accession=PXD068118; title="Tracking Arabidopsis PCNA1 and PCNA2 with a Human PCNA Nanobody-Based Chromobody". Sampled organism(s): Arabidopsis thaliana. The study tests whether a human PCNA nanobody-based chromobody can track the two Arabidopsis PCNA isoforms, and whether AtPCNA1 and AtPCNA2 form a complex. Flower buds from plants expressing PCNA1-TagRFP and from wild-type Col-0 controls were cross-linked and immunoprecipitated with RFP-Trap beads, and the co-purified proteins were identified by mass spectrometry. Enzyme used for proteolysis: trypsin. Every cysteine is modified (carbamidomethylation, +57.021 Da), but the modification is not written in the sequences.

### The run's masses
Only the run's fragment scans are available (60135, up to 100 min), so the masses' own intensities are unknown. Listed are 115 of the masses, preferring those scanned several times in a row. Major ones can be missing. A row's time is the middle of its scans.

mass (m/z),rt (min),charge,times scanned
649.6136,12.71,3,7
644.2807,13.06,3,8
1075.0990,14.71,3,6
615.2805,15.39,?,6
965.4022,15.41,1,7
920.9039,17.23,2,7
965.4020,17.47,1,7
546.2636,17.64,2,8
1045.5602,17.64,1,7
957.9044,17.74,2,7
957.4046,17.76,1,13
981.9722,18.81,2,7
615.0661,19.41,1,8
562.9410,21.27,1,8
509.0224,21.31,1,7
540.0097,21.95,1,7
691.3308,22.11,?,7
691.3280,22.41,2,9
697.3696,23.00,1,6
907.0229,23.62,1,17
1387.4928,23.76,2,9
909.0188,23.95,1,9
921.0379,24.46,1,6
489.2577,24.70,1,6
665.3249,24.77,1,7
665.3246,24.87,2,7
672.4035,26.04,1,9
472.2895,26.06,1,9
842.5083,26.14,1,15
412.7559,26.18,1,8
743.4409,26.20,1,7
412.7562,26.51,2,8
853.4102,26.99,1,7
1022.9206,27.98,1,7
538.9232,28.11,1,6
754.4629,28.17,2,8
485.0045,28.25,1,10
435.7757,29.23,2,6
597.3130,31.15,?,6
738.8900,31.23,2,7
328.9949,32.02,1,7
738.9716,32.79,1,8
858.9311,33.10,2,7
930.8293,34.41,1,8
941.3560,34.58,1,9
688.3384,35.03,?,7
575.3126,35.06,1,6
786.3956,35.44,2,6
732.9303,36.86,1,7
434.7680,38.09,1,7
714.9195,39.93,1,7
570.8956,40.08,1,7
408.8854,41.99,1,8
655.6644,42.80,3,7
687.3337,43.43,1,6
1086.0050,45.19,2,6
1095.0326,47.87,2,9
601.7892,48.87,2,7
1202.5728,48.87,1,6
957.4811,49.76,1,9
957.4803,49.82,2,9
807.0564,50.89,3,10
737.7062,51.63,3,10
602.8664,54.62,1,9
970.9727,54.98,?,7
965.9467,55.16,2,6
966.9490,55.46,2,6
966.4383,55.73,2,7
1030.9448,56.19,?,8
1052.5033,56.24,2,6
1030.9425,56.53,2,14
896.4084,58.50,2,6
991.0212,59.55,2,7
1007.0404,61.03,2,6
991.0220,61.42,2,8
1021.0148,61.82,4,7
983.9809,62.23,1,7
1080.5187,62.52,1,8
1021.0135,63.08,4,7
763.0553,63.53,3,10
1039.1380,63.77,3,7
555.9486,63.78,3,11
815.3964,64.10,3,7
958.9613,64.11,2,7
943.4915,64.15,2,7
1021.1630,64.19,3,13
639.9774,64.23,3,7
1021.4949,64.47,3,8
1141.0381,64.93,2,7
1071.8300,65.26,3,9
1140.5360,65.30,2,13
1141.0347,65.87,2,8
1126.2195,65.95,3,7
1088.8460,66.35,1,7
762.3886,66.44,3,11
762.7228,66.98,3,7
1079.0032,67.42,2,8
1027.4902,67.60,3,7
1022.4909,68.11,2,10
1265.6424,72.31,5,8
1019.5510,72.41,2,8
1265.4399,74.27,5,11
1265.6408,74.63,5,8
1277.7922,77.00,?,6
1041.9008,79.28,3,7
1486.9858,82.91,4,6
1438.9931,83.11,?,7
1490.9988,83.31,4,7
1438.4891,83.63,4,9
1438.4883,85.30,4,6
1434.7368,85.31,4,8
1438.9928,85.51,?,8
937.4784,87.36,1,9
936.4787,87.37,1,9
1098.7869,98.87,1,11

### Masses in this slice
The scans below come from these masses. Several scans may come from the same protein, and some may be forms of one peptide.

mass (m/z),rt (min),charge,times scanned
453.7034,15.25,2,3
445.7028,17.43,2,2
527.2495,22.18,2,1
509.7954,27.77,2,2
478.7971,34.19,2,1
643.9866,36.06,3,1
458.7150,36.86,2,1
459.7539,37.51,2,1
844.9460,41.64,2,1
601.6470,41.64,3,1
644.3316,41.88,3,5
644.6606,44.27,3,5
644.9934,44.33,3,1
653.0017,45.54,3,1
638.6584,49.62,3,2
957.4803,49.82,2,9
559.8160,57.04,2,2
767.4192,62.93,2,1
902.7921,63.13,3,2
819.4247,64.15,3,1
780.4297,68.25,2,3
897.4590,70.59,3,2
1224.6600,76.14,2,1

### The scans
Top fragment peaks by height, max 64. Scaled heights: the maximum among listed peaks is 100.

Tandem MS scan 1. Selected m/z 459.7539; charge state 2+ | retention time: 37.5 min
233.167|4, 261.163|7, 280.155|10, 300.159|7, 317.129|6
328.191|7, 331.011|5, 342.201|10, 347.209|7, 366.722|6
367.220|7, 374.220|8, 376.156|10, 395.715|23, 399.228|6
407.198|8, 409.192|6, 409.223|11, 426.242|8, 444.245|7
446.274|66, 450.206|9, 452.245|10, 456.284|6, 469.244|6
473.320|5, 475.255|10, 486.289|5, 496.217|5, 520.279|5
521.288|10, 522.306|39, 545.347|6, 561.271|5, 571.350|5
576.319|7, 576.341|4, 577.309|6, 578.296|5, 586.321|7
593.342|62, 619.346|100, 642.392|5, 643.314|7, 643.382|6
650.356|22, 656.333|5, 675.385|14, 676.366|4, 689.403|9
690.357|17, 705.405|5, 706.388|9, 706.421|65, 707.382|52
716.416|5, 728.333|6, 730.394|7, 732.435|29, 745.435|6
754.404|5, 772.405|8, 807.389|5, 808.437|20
Top hit: DAIVIEMK
Confidence in the match: 95%
Assigned peaks:
b3 300.159
y6++ 366.722
b4 399.228
y3 407.198
y4 520.279
y5 619.346
y6 732.435
b7 772.405

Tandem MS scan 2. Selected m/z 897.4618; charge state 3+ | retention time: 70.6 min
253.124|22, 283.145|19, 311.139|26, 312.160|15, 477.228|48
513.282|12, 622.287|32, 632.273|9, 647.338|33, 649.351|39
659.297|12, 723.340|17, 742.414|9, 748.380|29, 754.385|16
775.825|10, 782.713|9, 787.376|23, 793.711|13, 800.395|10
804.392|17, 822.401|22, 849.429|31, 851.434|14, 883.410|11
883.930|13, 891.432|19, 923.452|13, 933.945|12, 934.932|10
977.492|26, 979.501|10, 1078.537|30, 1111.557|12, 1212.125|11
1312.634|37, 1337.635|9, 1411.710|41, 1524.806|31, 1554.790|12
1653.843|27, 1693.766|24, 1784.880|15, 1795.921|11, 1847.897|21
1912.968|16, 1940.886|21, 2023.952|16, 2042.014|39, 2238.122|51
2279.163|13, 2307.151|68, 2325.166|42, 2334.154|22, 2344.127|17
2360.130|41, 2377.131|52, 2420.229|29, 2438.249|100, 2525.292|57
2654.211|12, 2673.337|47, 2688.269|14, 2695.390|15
Top hit: QNTTVDKPEDAIVIEMKEPVSLSF
Confidence in the match: 99%
Assigned peaks:
y6 649.351
b6 659.297
b14-NH3++ 754.385
b16-H2O++ 883.930
b12 1312.634
b13 1411.710
b14 1524.806
b15 1653.843
b16 1784.880
b17 1912.968
b18 2042.014
b20 2238.122
b21-H2O 2307.151
b21 2325.166
b22-H2O 2420.229
b22 2438.249
b23 2525.292

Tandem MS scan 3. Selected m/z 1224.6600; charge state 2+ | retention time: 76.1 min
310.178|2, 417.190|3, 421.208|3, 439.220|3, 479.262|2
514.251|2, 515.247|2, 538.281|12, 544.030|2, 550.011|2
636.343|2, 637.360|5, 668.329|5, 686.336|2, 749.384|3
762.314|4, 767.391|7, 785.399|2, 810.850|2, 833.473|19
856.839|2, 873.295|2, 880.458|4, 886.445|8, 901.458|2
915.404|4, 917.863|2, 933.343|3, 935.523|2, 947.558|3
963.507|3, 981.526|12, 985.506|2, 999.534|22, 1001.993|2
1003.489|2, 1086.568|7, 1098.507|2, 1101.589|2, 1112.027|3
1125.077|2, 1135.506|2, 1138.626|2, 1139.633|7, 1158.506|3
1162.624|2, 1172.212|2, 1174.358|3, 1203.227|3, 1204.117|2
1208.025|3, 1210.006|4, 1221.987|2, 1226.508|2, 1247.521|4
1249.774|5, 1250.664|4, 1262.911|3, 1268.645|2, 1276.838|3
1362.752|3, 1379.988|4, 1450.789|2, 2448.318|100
Top hit: ATPLSDTVTISLSSELPVVVEYK
Confidence in the match: 99%
Assigned peaks:
y2 310.178
y3-H2O 421.208
y3 439.220
internal PLSDT 514.251
y4 538.281
y5 637.360
b7-H2O 668.329
b7 686.336
b8-H2O 767.391
b8 785.399
y7 833.473
b9 886.445
b10-H2O 981.526
b10 999.534
b11 1086.568
y21++ 1138.626
y10 1162.624
y12 1362.752
prec 2448.318

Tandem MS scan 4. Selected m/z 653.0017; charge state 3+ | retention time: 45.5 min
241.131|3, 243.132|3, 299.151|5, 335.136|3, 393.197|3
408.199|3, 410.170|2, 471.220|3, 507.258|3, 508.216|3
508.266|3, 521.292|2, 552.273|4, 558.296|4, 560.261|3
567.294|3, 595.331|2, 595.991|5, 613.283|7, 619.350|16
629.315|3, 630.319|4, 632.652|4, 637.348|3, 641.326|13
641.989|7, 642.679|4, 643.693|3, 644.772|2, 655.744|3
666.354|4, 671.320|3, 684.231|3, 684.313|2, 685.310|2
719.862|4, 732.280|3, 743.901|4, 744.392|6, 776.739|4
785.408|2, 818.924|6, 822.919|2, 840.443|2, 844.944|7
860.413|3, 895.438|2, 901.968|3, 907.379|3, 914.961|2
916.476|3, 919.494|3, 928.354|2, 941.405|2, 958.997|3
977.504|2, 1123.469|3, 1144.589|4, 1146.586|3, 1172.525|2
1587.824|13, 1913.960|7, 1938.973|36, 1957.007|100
Top hit: [Delta:H(2)C(2)]-QNTTVDKPEDAIVIEMK
Confidence in the match: 90%
Assigned peaks:
a2 241.131
b4 471.220
b5-H2O 552.273
b11++ 613.283
y5 619.350
b6 685.310
y13++ 743.901
y14-H2O++ 785.408
b15++ 840.443
y15++ 844.944
y16++ 901.968
y10 1144.589
y14 1587.824
prec 1957.007

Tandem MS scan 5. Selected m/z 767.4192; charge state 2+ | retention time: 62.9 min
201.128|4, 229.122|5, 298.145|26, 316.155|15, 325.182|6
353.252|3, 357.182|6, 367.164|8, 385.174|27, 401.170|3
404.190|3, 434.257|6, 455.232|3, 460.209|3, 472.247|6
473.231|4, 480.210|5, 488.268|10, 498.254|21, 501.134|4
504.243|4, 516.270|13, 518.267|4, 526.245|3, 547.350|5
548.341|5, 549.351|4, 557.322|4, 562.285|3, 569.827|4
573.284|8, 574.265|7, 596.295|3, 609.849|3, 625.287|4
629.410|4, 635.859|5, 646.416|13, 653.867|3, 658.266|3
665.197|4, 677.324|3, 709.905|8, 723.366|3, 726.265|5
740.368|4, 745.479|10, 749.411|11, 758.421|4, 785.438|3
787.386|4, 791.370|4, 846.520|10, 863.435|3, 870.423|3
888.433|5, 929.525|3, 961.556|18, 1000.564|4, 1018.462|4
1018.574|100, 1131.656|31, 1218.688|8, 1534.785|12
Top hit: DLSSIGDTVVISVTK
Confidence in the match: 99%
Assigned peaks:
b2 229.122
b3-H2O 298.145
b3 316.155
b4-H2O 385.174
y4 434.257
a5 488.268
b5-H2O 498.254
b5 516.270
y5 547.350
y11-H2O++ 557.322
b6 573.284
y12++ 609.849
y6 646.416
y14++ 709.905
y7 745.479
prec-H2O++ 758.421
y8 846.520
b9-H2O 870.423
b9 888.433
y9 961.556
y10-H2O 1000.564
y10 1018.574
y11 1131.656
y12 1218.688

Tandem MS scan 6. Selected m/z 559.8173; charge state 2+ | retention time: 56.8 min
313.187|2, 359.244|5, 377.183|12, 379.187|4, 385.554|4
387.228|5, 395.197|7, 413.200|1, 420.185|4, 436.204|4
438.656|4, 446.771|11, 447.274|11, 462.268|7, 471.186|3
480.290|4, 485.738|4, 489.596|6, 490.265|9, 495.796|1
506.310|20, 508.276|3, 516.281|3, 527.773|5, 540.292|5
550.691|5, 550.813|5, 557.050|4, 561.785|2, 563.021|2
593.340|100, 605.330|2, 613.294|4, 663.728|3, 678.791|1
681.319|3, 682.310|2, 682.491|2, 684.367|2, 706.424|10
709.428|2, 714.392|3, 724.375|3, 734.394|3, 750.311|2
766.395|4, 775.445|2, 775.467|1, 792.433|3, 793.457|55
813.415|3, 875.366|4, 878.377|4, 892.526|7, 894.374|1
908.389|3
Top hit: EPVSLSFALR
Confidence in the match: 99%
Assigned peaks:
y3 359.244
b4-H2O 395.197
b4 413.200
y8++ 446.771
y8++ isotope 447.274
y4 506.310
b5-H2O 508.276
prec-H2O++ 550.813
y5 593.340
y6 706.424
y7-H2O 775.445
y7 793.457
b8-H2O 813.415
y8 892.526

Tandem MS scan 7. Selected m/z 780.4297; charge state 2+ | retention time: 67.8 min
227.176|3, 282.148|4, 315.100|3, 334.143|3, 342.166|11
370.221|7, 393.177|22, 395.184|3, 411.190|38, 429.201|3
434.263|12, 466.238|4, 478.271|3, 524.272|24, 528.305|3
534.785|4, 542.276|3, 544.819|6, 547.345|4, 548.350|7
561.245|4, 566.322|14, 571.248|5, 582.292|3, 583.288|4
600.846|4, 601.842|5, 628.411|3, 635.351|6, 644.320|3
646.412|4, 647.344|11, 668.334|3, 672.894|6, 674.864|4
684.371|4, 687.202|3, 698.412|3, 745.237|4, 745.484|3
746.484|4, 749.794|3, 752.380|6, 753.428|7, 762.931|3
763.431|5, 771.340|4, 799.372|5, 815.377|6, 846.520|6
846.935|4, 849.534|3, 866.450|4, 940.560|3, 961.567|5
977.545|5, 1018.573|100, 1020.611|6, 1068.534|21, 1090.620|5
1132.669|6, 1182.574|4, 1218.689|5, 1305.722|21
Against scan 5, the neutral mass is about 26.02 Da heavier. Shared peaks include scan 5's y4, y5, y6, y7, y8, y9, y10 and y12.
Top hit: [Delta:H(2)C(2)]-DLSSIGDTVVISVTK
Confidence in the match: 90%
Assigned peaks:
b3 342.166
b4-H2O 411.190
b4 429.201
y4 434.263
b5-H2O 524.272
b5 542.276
y5 547.345
y12-H2O++ 600.846
y6-H2O 628.411
y6 646.412
y7 745.484
b8 815.377
y8 846.520
y9 961.567
y10 1018.573
y12 1218.689
y13 1305.722

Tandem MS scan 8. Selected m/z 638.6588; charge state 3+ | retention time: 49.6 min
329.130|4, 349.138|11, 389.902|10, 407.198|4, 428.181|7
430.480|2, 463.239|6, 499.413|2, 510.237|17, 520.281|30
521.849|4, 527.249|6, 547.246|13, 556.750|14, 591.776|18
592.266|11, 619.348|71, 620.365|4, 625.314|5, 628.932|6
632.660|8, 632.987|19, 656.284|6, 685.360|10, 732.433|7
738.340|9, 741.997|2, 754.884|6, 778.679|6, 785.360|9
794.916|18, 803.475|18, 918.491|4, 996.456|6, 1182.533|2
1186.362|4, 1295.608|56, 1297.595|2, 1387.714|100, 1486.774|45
Against scan 4, this peptide measures about 43.03 Da lighter. Recurring here: scan 4's y5. Moved by the same mass, divided by the ion's charge: scan 4's b4 to 428.181, b11++ to 591.776.
Top hit: [Gln->pyro-Glu]-QNTTVDKPEDAIVIEMK
Confidence in the match: 99%
Assigned peaks:
y3 407.198
b4 428.181
y4 520.281
b5 527.249
b10-H2O++ 547.246
b11++ 591.776
y5 619.348
prec-H2O+++ 632.660
prec-NH3+++ 632.987
y12-H2O++ 685.360
y6 732.433
y7 803.475
y8 918.491
b9 996.456
b11 1182.533
b12 1295.608
y12 1387.714
y13 1486.774

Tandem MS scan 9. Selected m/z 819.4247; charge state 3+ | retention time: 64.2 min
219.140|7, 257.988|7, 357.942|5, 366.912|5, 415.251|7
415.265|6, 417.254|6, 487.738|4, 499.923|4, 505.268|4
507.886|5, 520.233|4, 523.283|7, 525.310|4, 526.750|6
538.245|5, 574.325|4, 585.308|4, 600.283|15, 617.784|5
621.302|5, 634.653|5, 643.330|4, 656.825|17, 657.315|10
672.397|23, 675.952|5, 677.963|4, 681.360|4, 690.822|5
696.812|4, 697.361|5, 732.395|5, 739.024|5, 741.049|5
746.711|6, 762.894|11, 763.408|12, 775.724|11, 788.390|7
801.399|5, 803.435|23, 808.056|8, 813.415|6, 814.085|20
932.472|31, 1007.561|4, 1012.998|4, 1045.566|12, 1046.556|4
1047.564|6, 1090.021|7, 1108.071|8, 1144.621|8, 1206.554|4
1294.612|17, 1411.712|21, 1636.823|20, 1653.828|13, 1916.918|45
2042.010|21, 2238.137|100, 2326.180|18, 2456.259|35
Compared with scan 2, the neutral mass is about 234.11 Da lighter. Recurring here: scan 2's b13, b15, b18 and b20. Moved by the same mass: scan 2's y6 to 415.251 (y4 here).
Top hit: QNTTVDKPEDAIVIEMKEPVSL
Confidence in the match: 90%
Assigned peaks:
y4 415.251
y9++ 523.283
b11++ 600.283
b12++ 656.825
y6 672.397
b13-H2O++ 697.361
b14++ 762.894
y7 803.435
prec-H2O+++ 813.415
y8 932.472
b18-NH3++ 1012.998
y9 1045.566
y10 1144.621
b12-H2O 1294.612
b13 1411.712
b15-NH3 1636.823
b15 1653.828
b18 2042.010
b20 2238.137
prec 2456.259

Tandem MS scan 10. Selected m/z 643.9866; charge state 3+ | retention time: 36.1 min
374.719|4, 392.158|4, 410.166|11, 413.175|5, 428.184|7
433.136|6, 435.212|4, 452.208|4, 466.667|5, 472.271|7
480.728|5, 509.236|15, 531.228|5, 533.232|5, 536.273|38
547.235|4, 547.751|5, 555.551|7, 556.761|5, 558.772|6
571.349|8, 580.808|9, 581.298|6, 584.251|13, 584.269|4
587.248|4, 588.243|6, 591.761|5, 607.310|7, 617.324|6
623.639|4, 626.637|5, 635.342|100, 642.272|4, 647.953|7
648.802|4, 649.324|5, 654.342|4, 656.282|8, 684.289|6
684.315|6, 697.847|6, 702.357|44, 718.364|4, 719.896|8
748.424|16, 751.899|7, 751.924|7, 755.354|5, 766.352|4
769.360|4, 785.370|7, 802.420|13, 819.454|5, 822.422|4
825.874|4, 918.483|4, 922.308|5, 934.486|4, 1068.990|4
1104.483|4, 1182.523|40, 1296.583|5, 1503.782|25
Against scan 8, the neutral mass is about 15.98 Da heavier. Shared peaks include scan 8's b4 and b11. Moved by the same mass: that scan's y4 to 536.273, y5 to 635.342, y6 to 748.424, y7 to 819.454, y8 to 934.486.
Top hit: [Gln->pyro-Glu]-QNTTVDKPEDAIVIEM[Oxidation]K
Confidence in the match: 99%
Assigned peaks:
y6++ 374.719
b4-H2O 410.166
b4 428.184
b5-H2O 509.236
y4 536.273
b10-H2O++ 547.235
y10++ 580.808
b11++ 591.761
y5-H2O 617.324
y5 635.342
b6 642.272
b13++ 697.847
y12++ 702.357
y13-CH4SO++ 719.896
y6 748.424
y13++ 751.899
y14++ 802.420
y7 819.454
y8 934.486
b11 1182.523

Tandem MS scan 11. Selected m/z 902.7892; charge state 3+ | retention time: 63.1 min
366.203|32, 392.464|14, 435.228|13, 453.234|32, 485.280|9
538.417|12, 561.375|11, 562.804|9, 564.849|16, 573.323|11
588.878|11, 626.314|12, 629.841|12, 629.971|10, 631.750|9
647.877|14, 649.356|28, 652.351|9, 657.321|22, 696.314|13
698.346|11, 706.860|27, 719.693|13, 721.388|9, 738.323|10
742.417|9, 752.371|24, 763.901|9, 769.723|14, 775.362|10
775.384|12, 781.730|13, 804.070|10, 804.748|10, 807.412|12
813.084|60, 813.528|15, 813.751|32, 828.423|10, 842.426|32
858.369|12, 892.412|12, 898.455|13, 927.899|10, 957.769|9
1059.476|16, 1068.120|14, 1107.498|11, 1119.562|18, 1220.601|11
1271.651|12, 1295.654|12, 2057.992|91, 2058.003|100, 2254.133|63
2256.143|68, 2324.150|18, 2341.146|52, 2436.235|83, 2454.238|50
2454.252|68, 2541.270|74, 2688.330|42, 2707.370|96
Top hit: no confident match

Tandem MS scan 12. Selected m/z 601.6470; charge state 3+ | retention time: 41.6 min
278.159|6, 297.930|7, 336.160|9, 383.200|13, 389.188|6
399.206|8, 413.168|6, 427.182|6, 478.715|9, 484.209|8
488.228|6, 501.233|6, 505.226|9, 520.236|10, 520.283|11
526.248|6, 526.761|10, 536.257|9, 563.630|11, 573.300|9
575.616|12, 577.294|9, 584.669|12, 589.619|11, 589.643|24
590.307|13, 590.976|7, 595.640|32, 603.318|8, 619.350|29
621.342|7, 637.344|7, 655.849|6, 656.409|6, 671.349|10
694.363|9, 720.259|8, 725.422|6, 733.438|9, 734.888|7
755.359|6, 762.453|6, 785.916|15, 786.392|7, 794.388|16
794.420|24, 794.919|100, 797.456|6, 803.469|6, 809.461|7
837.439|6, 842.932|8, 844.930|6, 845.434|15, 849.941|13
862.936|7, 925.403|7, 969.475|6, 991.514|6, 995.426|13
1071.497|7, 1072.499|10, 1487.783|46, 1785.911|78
Against scan 8, this peptide measures about 111.04 Da lighter. The peaks in common include that scan's y4, y5 and y7. Shifted by that mass, divided by the ion's charge: that scan's b11 to 1071.497 (b10 here), b11++ to 536.257 (b10++ here).
Top hit: NTTVDKPEDAIVIEMK
Confidence in the match: 90%
Assigned peaks:
y3-H2O 389.188
y4 520.283
b10++ 536.257
y15+++ 563.630
prec-H2O+++ 595.640
y5 619.350
y12++ 694.363
y13-H2O++ 734.888
y14-NH3++ 785.916
y14++ 794.420
y7 803.469
b10 1071.497
b10 isotope 1072.499

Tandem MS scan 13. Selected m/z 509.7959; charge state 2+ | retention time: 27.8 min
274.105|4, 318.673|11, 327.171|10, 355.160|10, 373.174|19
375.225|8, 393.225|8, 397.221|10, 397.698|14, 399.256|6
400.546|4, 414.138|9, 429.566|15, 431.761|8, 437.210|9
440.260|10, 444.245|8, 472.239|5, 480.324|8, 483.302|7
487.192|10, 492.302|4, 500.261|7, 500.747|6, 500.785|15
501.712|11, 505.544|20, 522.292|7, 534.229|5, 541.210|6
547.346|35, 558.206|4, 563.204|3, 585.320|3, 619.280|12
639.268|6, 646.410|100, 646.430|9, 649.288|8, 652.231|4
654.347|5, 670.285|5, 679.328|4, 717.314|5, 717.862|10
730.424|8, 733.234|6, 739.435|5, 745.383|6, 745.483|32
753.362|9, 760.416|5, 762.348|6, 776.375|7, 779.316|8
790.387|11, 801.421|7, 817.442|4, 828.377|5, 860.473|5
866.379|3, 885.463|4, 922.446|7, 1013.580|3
Against scan 5, this peptide measures about 515.25 Da lighter. Recurring here: that scan's y5, y6 and y7.
Top hit: GDTVVISVTK
Confidence in the match: 55%
Could also be: none of these [45%]
Assigned peaks:
b3 274.105
b4-H2O 355.160
b4 373.174
a5 444.245
b5 472.239
prec-H2O++ 500.785
y5 547.346
b6 585.320
y6 646.410
b7-H2O 654.347
y7 745.483

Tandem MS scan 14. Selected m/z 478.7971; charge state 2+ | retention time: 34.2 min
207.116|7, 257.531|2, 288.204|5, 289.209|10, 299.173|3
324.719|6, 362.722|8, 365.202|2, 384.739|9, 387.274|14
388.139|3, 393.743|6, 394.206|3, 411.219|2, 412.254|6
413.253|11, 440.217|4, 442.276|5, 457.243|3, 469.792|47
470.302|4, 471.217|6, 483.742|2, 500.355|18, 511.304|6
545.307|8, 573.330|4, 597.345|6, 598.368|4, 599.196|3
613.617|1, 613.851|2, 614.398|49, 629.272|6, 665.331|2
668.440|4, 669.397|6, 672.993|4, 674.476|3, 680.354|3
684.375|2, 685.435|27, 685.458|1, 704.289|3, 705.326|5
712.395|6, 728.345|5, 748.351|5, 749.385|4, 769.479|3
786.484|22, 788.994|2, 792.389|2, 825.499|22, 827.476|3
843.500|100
Top hit: IGTANIVLR
Confidence in the match: 99%
Assigned peaks:
y2 288.204
internal ANI 299.173
y7-H2O++ 384.739
y3 387.274
y7++ 393.743
y8-H2O++ 413.253
b5-NH3 440.217
b5 457.243
prec-H2O++ 469.792
y4 500.355
y5 614.398
b7 669.397
y6 685.435
y7 786.484
y8-H2O 825.499
y8 843.500

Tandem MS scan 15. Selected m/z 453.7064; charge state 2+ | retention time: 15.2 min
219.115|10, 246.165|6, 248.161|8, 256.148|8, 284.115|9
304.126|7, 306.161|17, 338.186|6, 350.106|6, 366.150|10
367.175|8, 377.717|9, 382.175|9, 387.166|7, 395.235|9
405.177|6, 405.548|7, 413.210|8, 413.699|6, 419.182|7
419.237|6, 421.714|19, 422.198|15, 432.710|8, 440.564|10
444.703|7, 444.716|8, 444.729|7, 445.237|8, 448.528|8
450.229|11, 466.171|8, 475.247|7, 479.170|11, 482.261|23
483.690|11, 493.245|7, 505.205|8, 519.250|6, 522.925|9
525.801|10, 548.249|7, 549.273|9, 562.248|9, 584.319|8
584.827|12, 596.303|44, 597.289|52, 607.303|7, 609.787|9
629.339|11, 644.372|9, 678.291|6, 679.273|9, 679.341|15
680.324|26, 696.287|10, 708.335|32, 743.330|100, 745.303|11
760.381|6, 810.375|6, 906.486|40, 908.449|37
Top hit: YM[Oxidation]NSFTK
Confidence in the match: 98%
Assigned peaks:
y2 248.161
y3 395.235
prec-H2O++ 444.703
y4 482.261
y5 596.303
y6-CH4SO 679.341
y6 743.330

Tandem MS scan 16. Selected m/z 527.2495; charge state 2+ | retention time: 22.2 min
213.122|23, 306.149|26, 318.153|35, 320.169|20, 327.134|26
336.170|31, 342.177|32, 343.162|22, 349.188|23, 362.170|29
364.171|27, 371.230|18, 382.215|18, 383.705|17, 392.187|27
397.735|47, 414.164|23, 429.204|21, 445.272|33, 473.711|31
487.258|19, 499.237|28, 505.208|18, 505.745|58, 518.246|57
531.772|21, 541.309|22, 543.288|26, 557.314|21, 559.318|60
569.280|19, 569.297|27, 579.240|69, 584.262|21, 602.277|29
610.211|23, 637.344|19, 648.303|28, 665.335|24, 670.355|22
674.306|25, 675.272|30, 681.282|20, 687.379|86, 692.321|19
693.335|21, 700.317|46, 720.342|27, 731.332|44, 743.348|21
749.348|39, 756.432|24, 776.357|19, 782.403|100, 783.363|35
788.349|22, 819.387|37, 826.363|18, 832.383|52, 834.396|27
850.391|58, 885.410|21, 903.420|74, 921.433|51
Top hit: FSTAGDIGTAN
Confidence in the match: 99%
Assigned peaks:
internal GDIG 343.162
y4 362.170
prec-H2O++ 518.246
b6 579.240
b7-H2O 674.306
b7 692.321
y8-H2O 700.317
b8-H2O 731.332
b8 749.348
y9 819.387
b9-H2O 832.383
b9 850.391
b10-H2O 903.420
b10 921.433

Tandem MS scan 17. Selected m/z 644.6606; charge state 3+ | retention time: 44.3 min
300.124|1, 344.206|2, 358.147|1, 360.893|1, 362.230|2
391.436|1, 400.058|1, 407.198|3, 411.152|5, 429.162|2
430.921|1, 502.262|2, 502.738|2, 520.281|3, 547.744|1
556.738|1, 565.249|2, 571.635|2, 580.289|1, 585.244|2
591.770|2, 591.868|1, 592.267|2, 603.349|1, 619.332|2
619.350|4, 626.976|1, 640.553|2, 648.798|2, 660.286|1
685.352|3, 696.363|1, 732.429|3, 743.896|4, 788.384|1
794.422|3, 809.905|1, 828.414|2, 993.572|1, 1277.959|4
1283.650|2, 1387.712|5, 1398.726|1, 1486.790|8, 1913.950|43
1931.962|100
Compared with scan 8, this peptide measures about 18.01 Da heavier. The peaks in common include that scan's y3, y4, y5, y6, y12 and y13.
Top hit: QN[Deamidated]TTVDKPEDAIVIEMK
Confidence in the match: 85%
Could also be: Q[Deamidated]NTTVDKPEDAIVIEMK [10%]
Assigned peaks (best match):
y3 407.198
b4-NH3 429.162
y4-H2O 502.262
y4 520.281
b10-NH3++ 556.738
b10++ 565.249
b11-H2O++ 591.770
b11-NH3++ 592.267
y5 619.350
b12-NH3++ 648.798
b6 660.286
y12-H2O++ 685.352
y6 732.429
y13++ 743.896
b7 788.384
y14++ 794.422
y12 1387.712
y13 1486.790
prec 1931.962

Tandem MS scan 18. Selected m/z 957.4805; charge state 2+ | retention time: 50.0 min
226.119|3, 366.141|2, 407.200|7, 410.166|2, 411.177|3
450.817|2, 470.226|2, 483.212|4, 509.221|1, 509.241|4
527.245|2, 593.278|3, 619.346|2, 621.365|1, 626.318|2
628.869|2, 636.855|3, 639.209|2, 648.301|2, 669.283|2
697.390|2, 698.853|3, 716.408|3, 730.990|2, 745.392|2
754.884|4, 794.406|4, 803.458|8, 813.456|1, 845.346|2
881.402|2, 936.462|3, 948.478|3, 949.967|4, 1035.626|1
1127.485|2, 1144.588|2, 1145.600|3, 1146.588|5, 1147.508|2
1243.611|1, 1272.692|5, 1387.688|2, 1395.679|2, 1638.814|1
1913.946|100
Same neutral mass as scan 8, in a different charge state and at about the same time. The peaks in common include that scan's b5, y3, y5, y7 and y12.
Top hit: [Gln->pyro-Glu]-QNTTVDKPEDAIVIEMK
Confidence in the match: 90%
Assigned peaks:
y3 407.200
b4-H2O 410.166
internal DKPE 470.226
b5-H2O 509.241
b5 527.245
y5 619.346
y11++ 636.855
b12++ 648.301
b14-H2O++ 745.392
y14++ 794.406
y7 803.458
prec-H2O++ 948.478
y10 1144.588
y10 isotope 1145.600
y11 1272.692
y12 1387.688
prec 1913.946

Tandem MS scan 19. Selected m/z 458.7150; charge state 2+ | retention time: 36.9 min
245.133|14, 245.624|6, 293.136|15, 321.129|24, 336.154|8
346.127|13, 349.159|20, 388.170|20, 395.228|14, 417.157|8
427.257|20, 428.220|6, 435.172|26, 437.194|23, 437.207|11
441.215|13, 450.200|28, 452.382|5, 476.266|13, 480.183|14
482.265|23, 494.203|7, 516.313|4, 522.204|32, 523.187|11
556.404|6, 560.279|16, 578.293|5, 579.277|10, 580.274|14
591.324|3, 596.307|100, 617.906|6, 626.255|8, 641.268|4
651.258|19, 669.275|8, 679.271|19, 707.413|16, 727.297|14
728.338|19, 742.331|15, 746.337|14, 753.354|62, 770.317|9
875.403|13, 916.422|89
Against scan 15, the neutral mass is about 10.02 Da heavier. Recurring here: that scan's y3, y4 and y5.
Top hit: [Delta:H(2)C(2)]-YMNSFTK
Confidence in the match: 65%
Could also be: none of these [35%]
Assigned peaks:
a2 293.136
b2 321.129
y3 395.228
b3-H2O 417.157
b3 435.172
prec-NH3++ 450.200
y4 482.265
b4 522.204
y5-H2O 578.293
y5-NH3 579.277
y5 596.307
b5-H2O 651.258
b5 669.275
a6 742.331
b6 770.317
prec 916.422

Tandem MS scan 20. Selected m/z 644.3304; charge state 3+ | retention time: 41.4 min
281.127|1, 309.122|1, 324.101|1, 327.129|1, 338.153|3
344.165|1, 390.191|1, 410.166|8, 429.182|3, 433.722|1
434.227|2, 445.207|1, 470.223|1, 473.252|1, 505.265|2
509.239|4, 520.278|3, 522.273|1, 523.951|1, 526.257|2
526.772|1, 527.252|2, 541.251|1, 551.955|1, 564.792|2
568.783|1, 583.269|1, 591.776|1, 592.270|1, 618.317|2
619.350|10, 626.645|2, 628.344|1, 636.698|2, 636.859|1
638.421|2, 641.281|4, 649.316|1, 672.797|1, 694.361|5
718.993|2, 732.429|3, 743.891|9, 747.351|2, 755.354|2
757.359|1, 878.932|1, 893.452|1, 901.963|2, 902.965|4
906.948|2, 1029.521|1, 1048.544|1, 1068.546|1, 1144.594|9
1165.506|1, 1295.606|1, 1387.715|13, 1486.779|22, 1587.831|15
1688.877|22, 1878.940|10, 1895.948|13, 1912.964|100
Against scan 17, this peptide measures about 0.99 Da lighter. The peaks in common include that scan's y4, y5, y6, y12, y13 and y13++.
Top hit: QNTTVDKPEDAIVIEMK
Confidence in the match: 99%
Assigned peaks:
b3-NH3 327.129
b8-H2O++ 433.722
b4 445.207
internal DKPE 470.223
y4 520.278
b5-H2O 526.257
b5-NH3 527.252
y5 619.350
b6-H2O 641.281
y12++ 694.361
y6 732.429
y13++ 743.891
y16-NH3++ 893.452
y16++ 901.963
y9-H2O 1029.521
y10 1144.594
b12-NH3 1295.606
y12 1387.715
y13 1486.779
y14 1587.831
y15 1688.877

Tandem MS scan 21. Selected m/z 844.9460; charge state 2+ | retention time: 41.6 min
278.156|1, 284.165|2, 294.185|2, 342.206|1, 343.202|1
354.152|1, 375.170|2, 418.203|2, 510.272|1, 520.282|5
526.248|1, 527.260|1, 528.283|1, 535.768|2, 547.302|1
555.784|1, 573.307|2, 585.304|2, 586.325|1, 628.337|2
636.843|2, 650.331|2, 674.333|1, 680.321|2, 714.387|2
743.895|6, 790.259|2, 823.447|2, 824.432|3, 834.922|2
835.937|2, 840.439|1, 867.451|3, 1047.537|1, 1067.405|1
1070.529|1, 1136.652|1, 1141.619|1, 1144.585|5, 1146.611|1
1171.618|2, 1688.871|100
Relative to scan 20, this peptide measures about 242.09 Da lighter. The peaks in common include that scan's y4, y10 and y13++.
Top hit: TTVDKPEDAIVIEMK
Confidence in the match: 99%
Assigned peaks:
y2 278.156
b3-H2O 284.165
y4 520.282
b10-NH3++ 527.260
b10++ 535.768
b11++ 585.304
y11-NH3++ 628.337
y11++ 636.843
y13++ 743.895
prec-H2O++ 835.937
y9 1047.537
b10 1070.529
y10 1144.585
prec 1688.871

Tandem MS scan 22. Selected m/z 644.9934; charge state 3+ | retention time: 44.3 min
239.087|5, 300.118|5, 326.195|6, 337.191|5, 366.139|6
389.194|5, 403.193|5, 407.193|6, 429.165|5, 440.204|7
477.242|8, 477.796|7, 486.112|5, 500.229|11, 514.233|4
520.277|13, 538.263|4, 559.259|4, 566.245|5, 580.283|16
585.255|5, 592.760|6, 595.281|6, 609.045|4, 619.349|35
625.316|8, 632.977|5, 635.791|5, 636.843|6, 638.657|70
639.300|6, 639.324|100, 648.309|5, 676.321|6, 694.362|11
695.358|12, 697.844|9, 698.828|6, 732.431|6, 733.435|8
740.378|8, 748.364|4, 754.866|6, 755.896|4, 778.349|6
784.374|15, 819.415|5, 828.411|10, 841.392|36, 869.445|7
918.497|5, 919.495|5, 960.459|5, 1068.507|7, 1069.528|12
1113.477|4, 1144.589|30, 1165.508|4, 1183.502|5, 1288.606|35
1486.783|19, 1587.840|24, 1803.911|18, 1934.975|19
Top hit: QN[Deamidated]TTVDKPEDAIVIEMK via the M+1 peak
Confidence in the match: 70%
Could also be: Q[Deamidated]N[Deamidated]TTVDKPEDAIVIEMK [10%]; Q[Deamidated]NTTVDKPEDAIVIEMK via the M+1 peak [5%]
Assigned peaks (best match):
y3 407.193
b4-NH3 429.165
y4 520.277
y5 619.349
internal PEDAIV 625.316
y11++ 636.843
prec-H2O+++ 638.657
b12-H2O++ 648.309
y12++ 694.362
b13-H2O++ 697.844
y6 732.431
y6 isotope 733.435
b14-NH3++ 754.866
b15-NH3++ 819.415
y8 918.497
y8 isotope 919.495
y10 1144.589
b11-NH3 1183.502
y13 1486.783
y14 1587.840
y16 1803.911

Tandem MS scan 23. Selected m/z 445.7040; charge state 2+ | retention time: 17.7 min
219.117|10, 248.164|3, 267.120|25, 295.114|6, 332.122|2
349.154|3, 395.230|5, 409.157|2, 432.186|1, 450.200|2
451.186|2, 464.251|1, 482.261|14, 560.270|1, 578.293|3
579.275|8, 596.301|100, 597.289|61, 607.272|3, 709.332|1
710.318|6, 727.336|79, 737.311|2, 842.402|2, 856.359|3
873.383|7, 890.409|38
Relative to scan 15, the neutral mass is about 16.00 Da lighter. Shared peaks include that scan's y2, y3, y4 and y5. Moved by the same mass: scan 15's y6 to 727.336.
Top hit: YMNSFTK
Confidence in the match: 99%
Assigned peaks:
y2 248.164
a2 267.120
b2 295.114
internal NSF 349.154
y3 395.230
b3 409.157
internal NSFT 450.200
y4-H2O 464.251
y4 482.261
y5-H2O 578.293
y5-NH3 579.275
y5 596.301
y6-H2O 709.332
y6-NH3 710.318
y6 727.336
prec 890.409

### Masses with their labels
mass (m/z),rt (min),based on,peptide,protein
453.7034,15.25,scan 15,YM[Oxidation]NSFTK,PCNA (or a close relative)
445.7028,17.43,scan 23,YMNSFTK,PCNA (or a close relative)
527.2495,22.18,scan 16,FSTAGDIGTAN,PCNA (or a close relative)
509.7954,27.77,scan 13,GDTVVISVTK (uncertain),"PCNA (or a close relative), if the peptide is right"
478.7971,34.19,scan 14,IGTANIVLR,PCNA (or a close relative)
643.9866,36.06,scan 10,[Gln->pyro-Glu]-QNTTVDKPEDAIVIEM[Oxidation]K,PCNA
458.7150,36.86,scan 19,[Delta:H(2)C(2)]-YMNSFTK (uncertain),"PCNA (or a close relative), if the peptide is right"
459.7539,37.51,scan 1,DAIVIEMK,PCNA
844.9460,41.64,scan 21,TTVDKPEDAIVIEMK,PCNA
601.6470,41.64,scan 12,NTTVDKPEDAIVIEMK,PCNA
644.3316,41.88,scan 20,QNTTVDKPEDAIVIEMK,PCNA
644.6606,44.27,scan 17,QN[Deamidated]TTVDKPEDAIVIEMK (site uncertain),PCNA
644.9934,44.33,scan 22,QN[Deamidated]TTVDKPEDAIVIEMK via the M+1 peak (uncertain),PCNA
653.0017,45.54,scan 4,[Delta:H(2)C(2)]-QNTTVDKPEDAIVIEMK,PCNA
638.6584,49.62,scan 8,[Gln->pyro-Glu]-QNTTVDKPEDAIVIEMK,PCNA
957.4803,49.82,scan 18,[Gln->pyro-Glu]-QNTTVDKPEDAIVIEMK,PCNA
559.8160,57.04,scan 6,EPVSLSFALR,PCNA (or a close relative)
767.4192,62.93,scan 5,DLSSIGDTVVISVTK,PCNA (or a close relative)
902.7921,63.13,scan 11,unassigned,-
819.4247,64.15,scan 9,QNTTVDKPEDAIVIEMKEPVSL,PCNA
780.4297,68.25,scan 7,[Delta:H(2)C(2)]-DLSSIGDTVVISVTK,PCNA (or a close relative)
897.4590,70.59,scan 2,QNTTVDKPEDAIVIEMKEPVSLSF,PCNA
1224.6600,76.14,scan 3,ATPLSDTVTISLSSELPVVVEYK,PCNA

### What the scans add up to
- Scans 1, 2, 3, 4, 5, 6, 7, 8, 9, 10, 12, 14, 15, 16, 17, 18, 20, 21, 22 and 23: 12 peptides of Proliferating cellular nuclear antigen 1 (PCNA, Q9M7Q7). These scans cover residues 150-164 and 169-240 of its 263 residues. 5 of the peptides could also come from a close relative. Scans 13 and 19 may belong here too.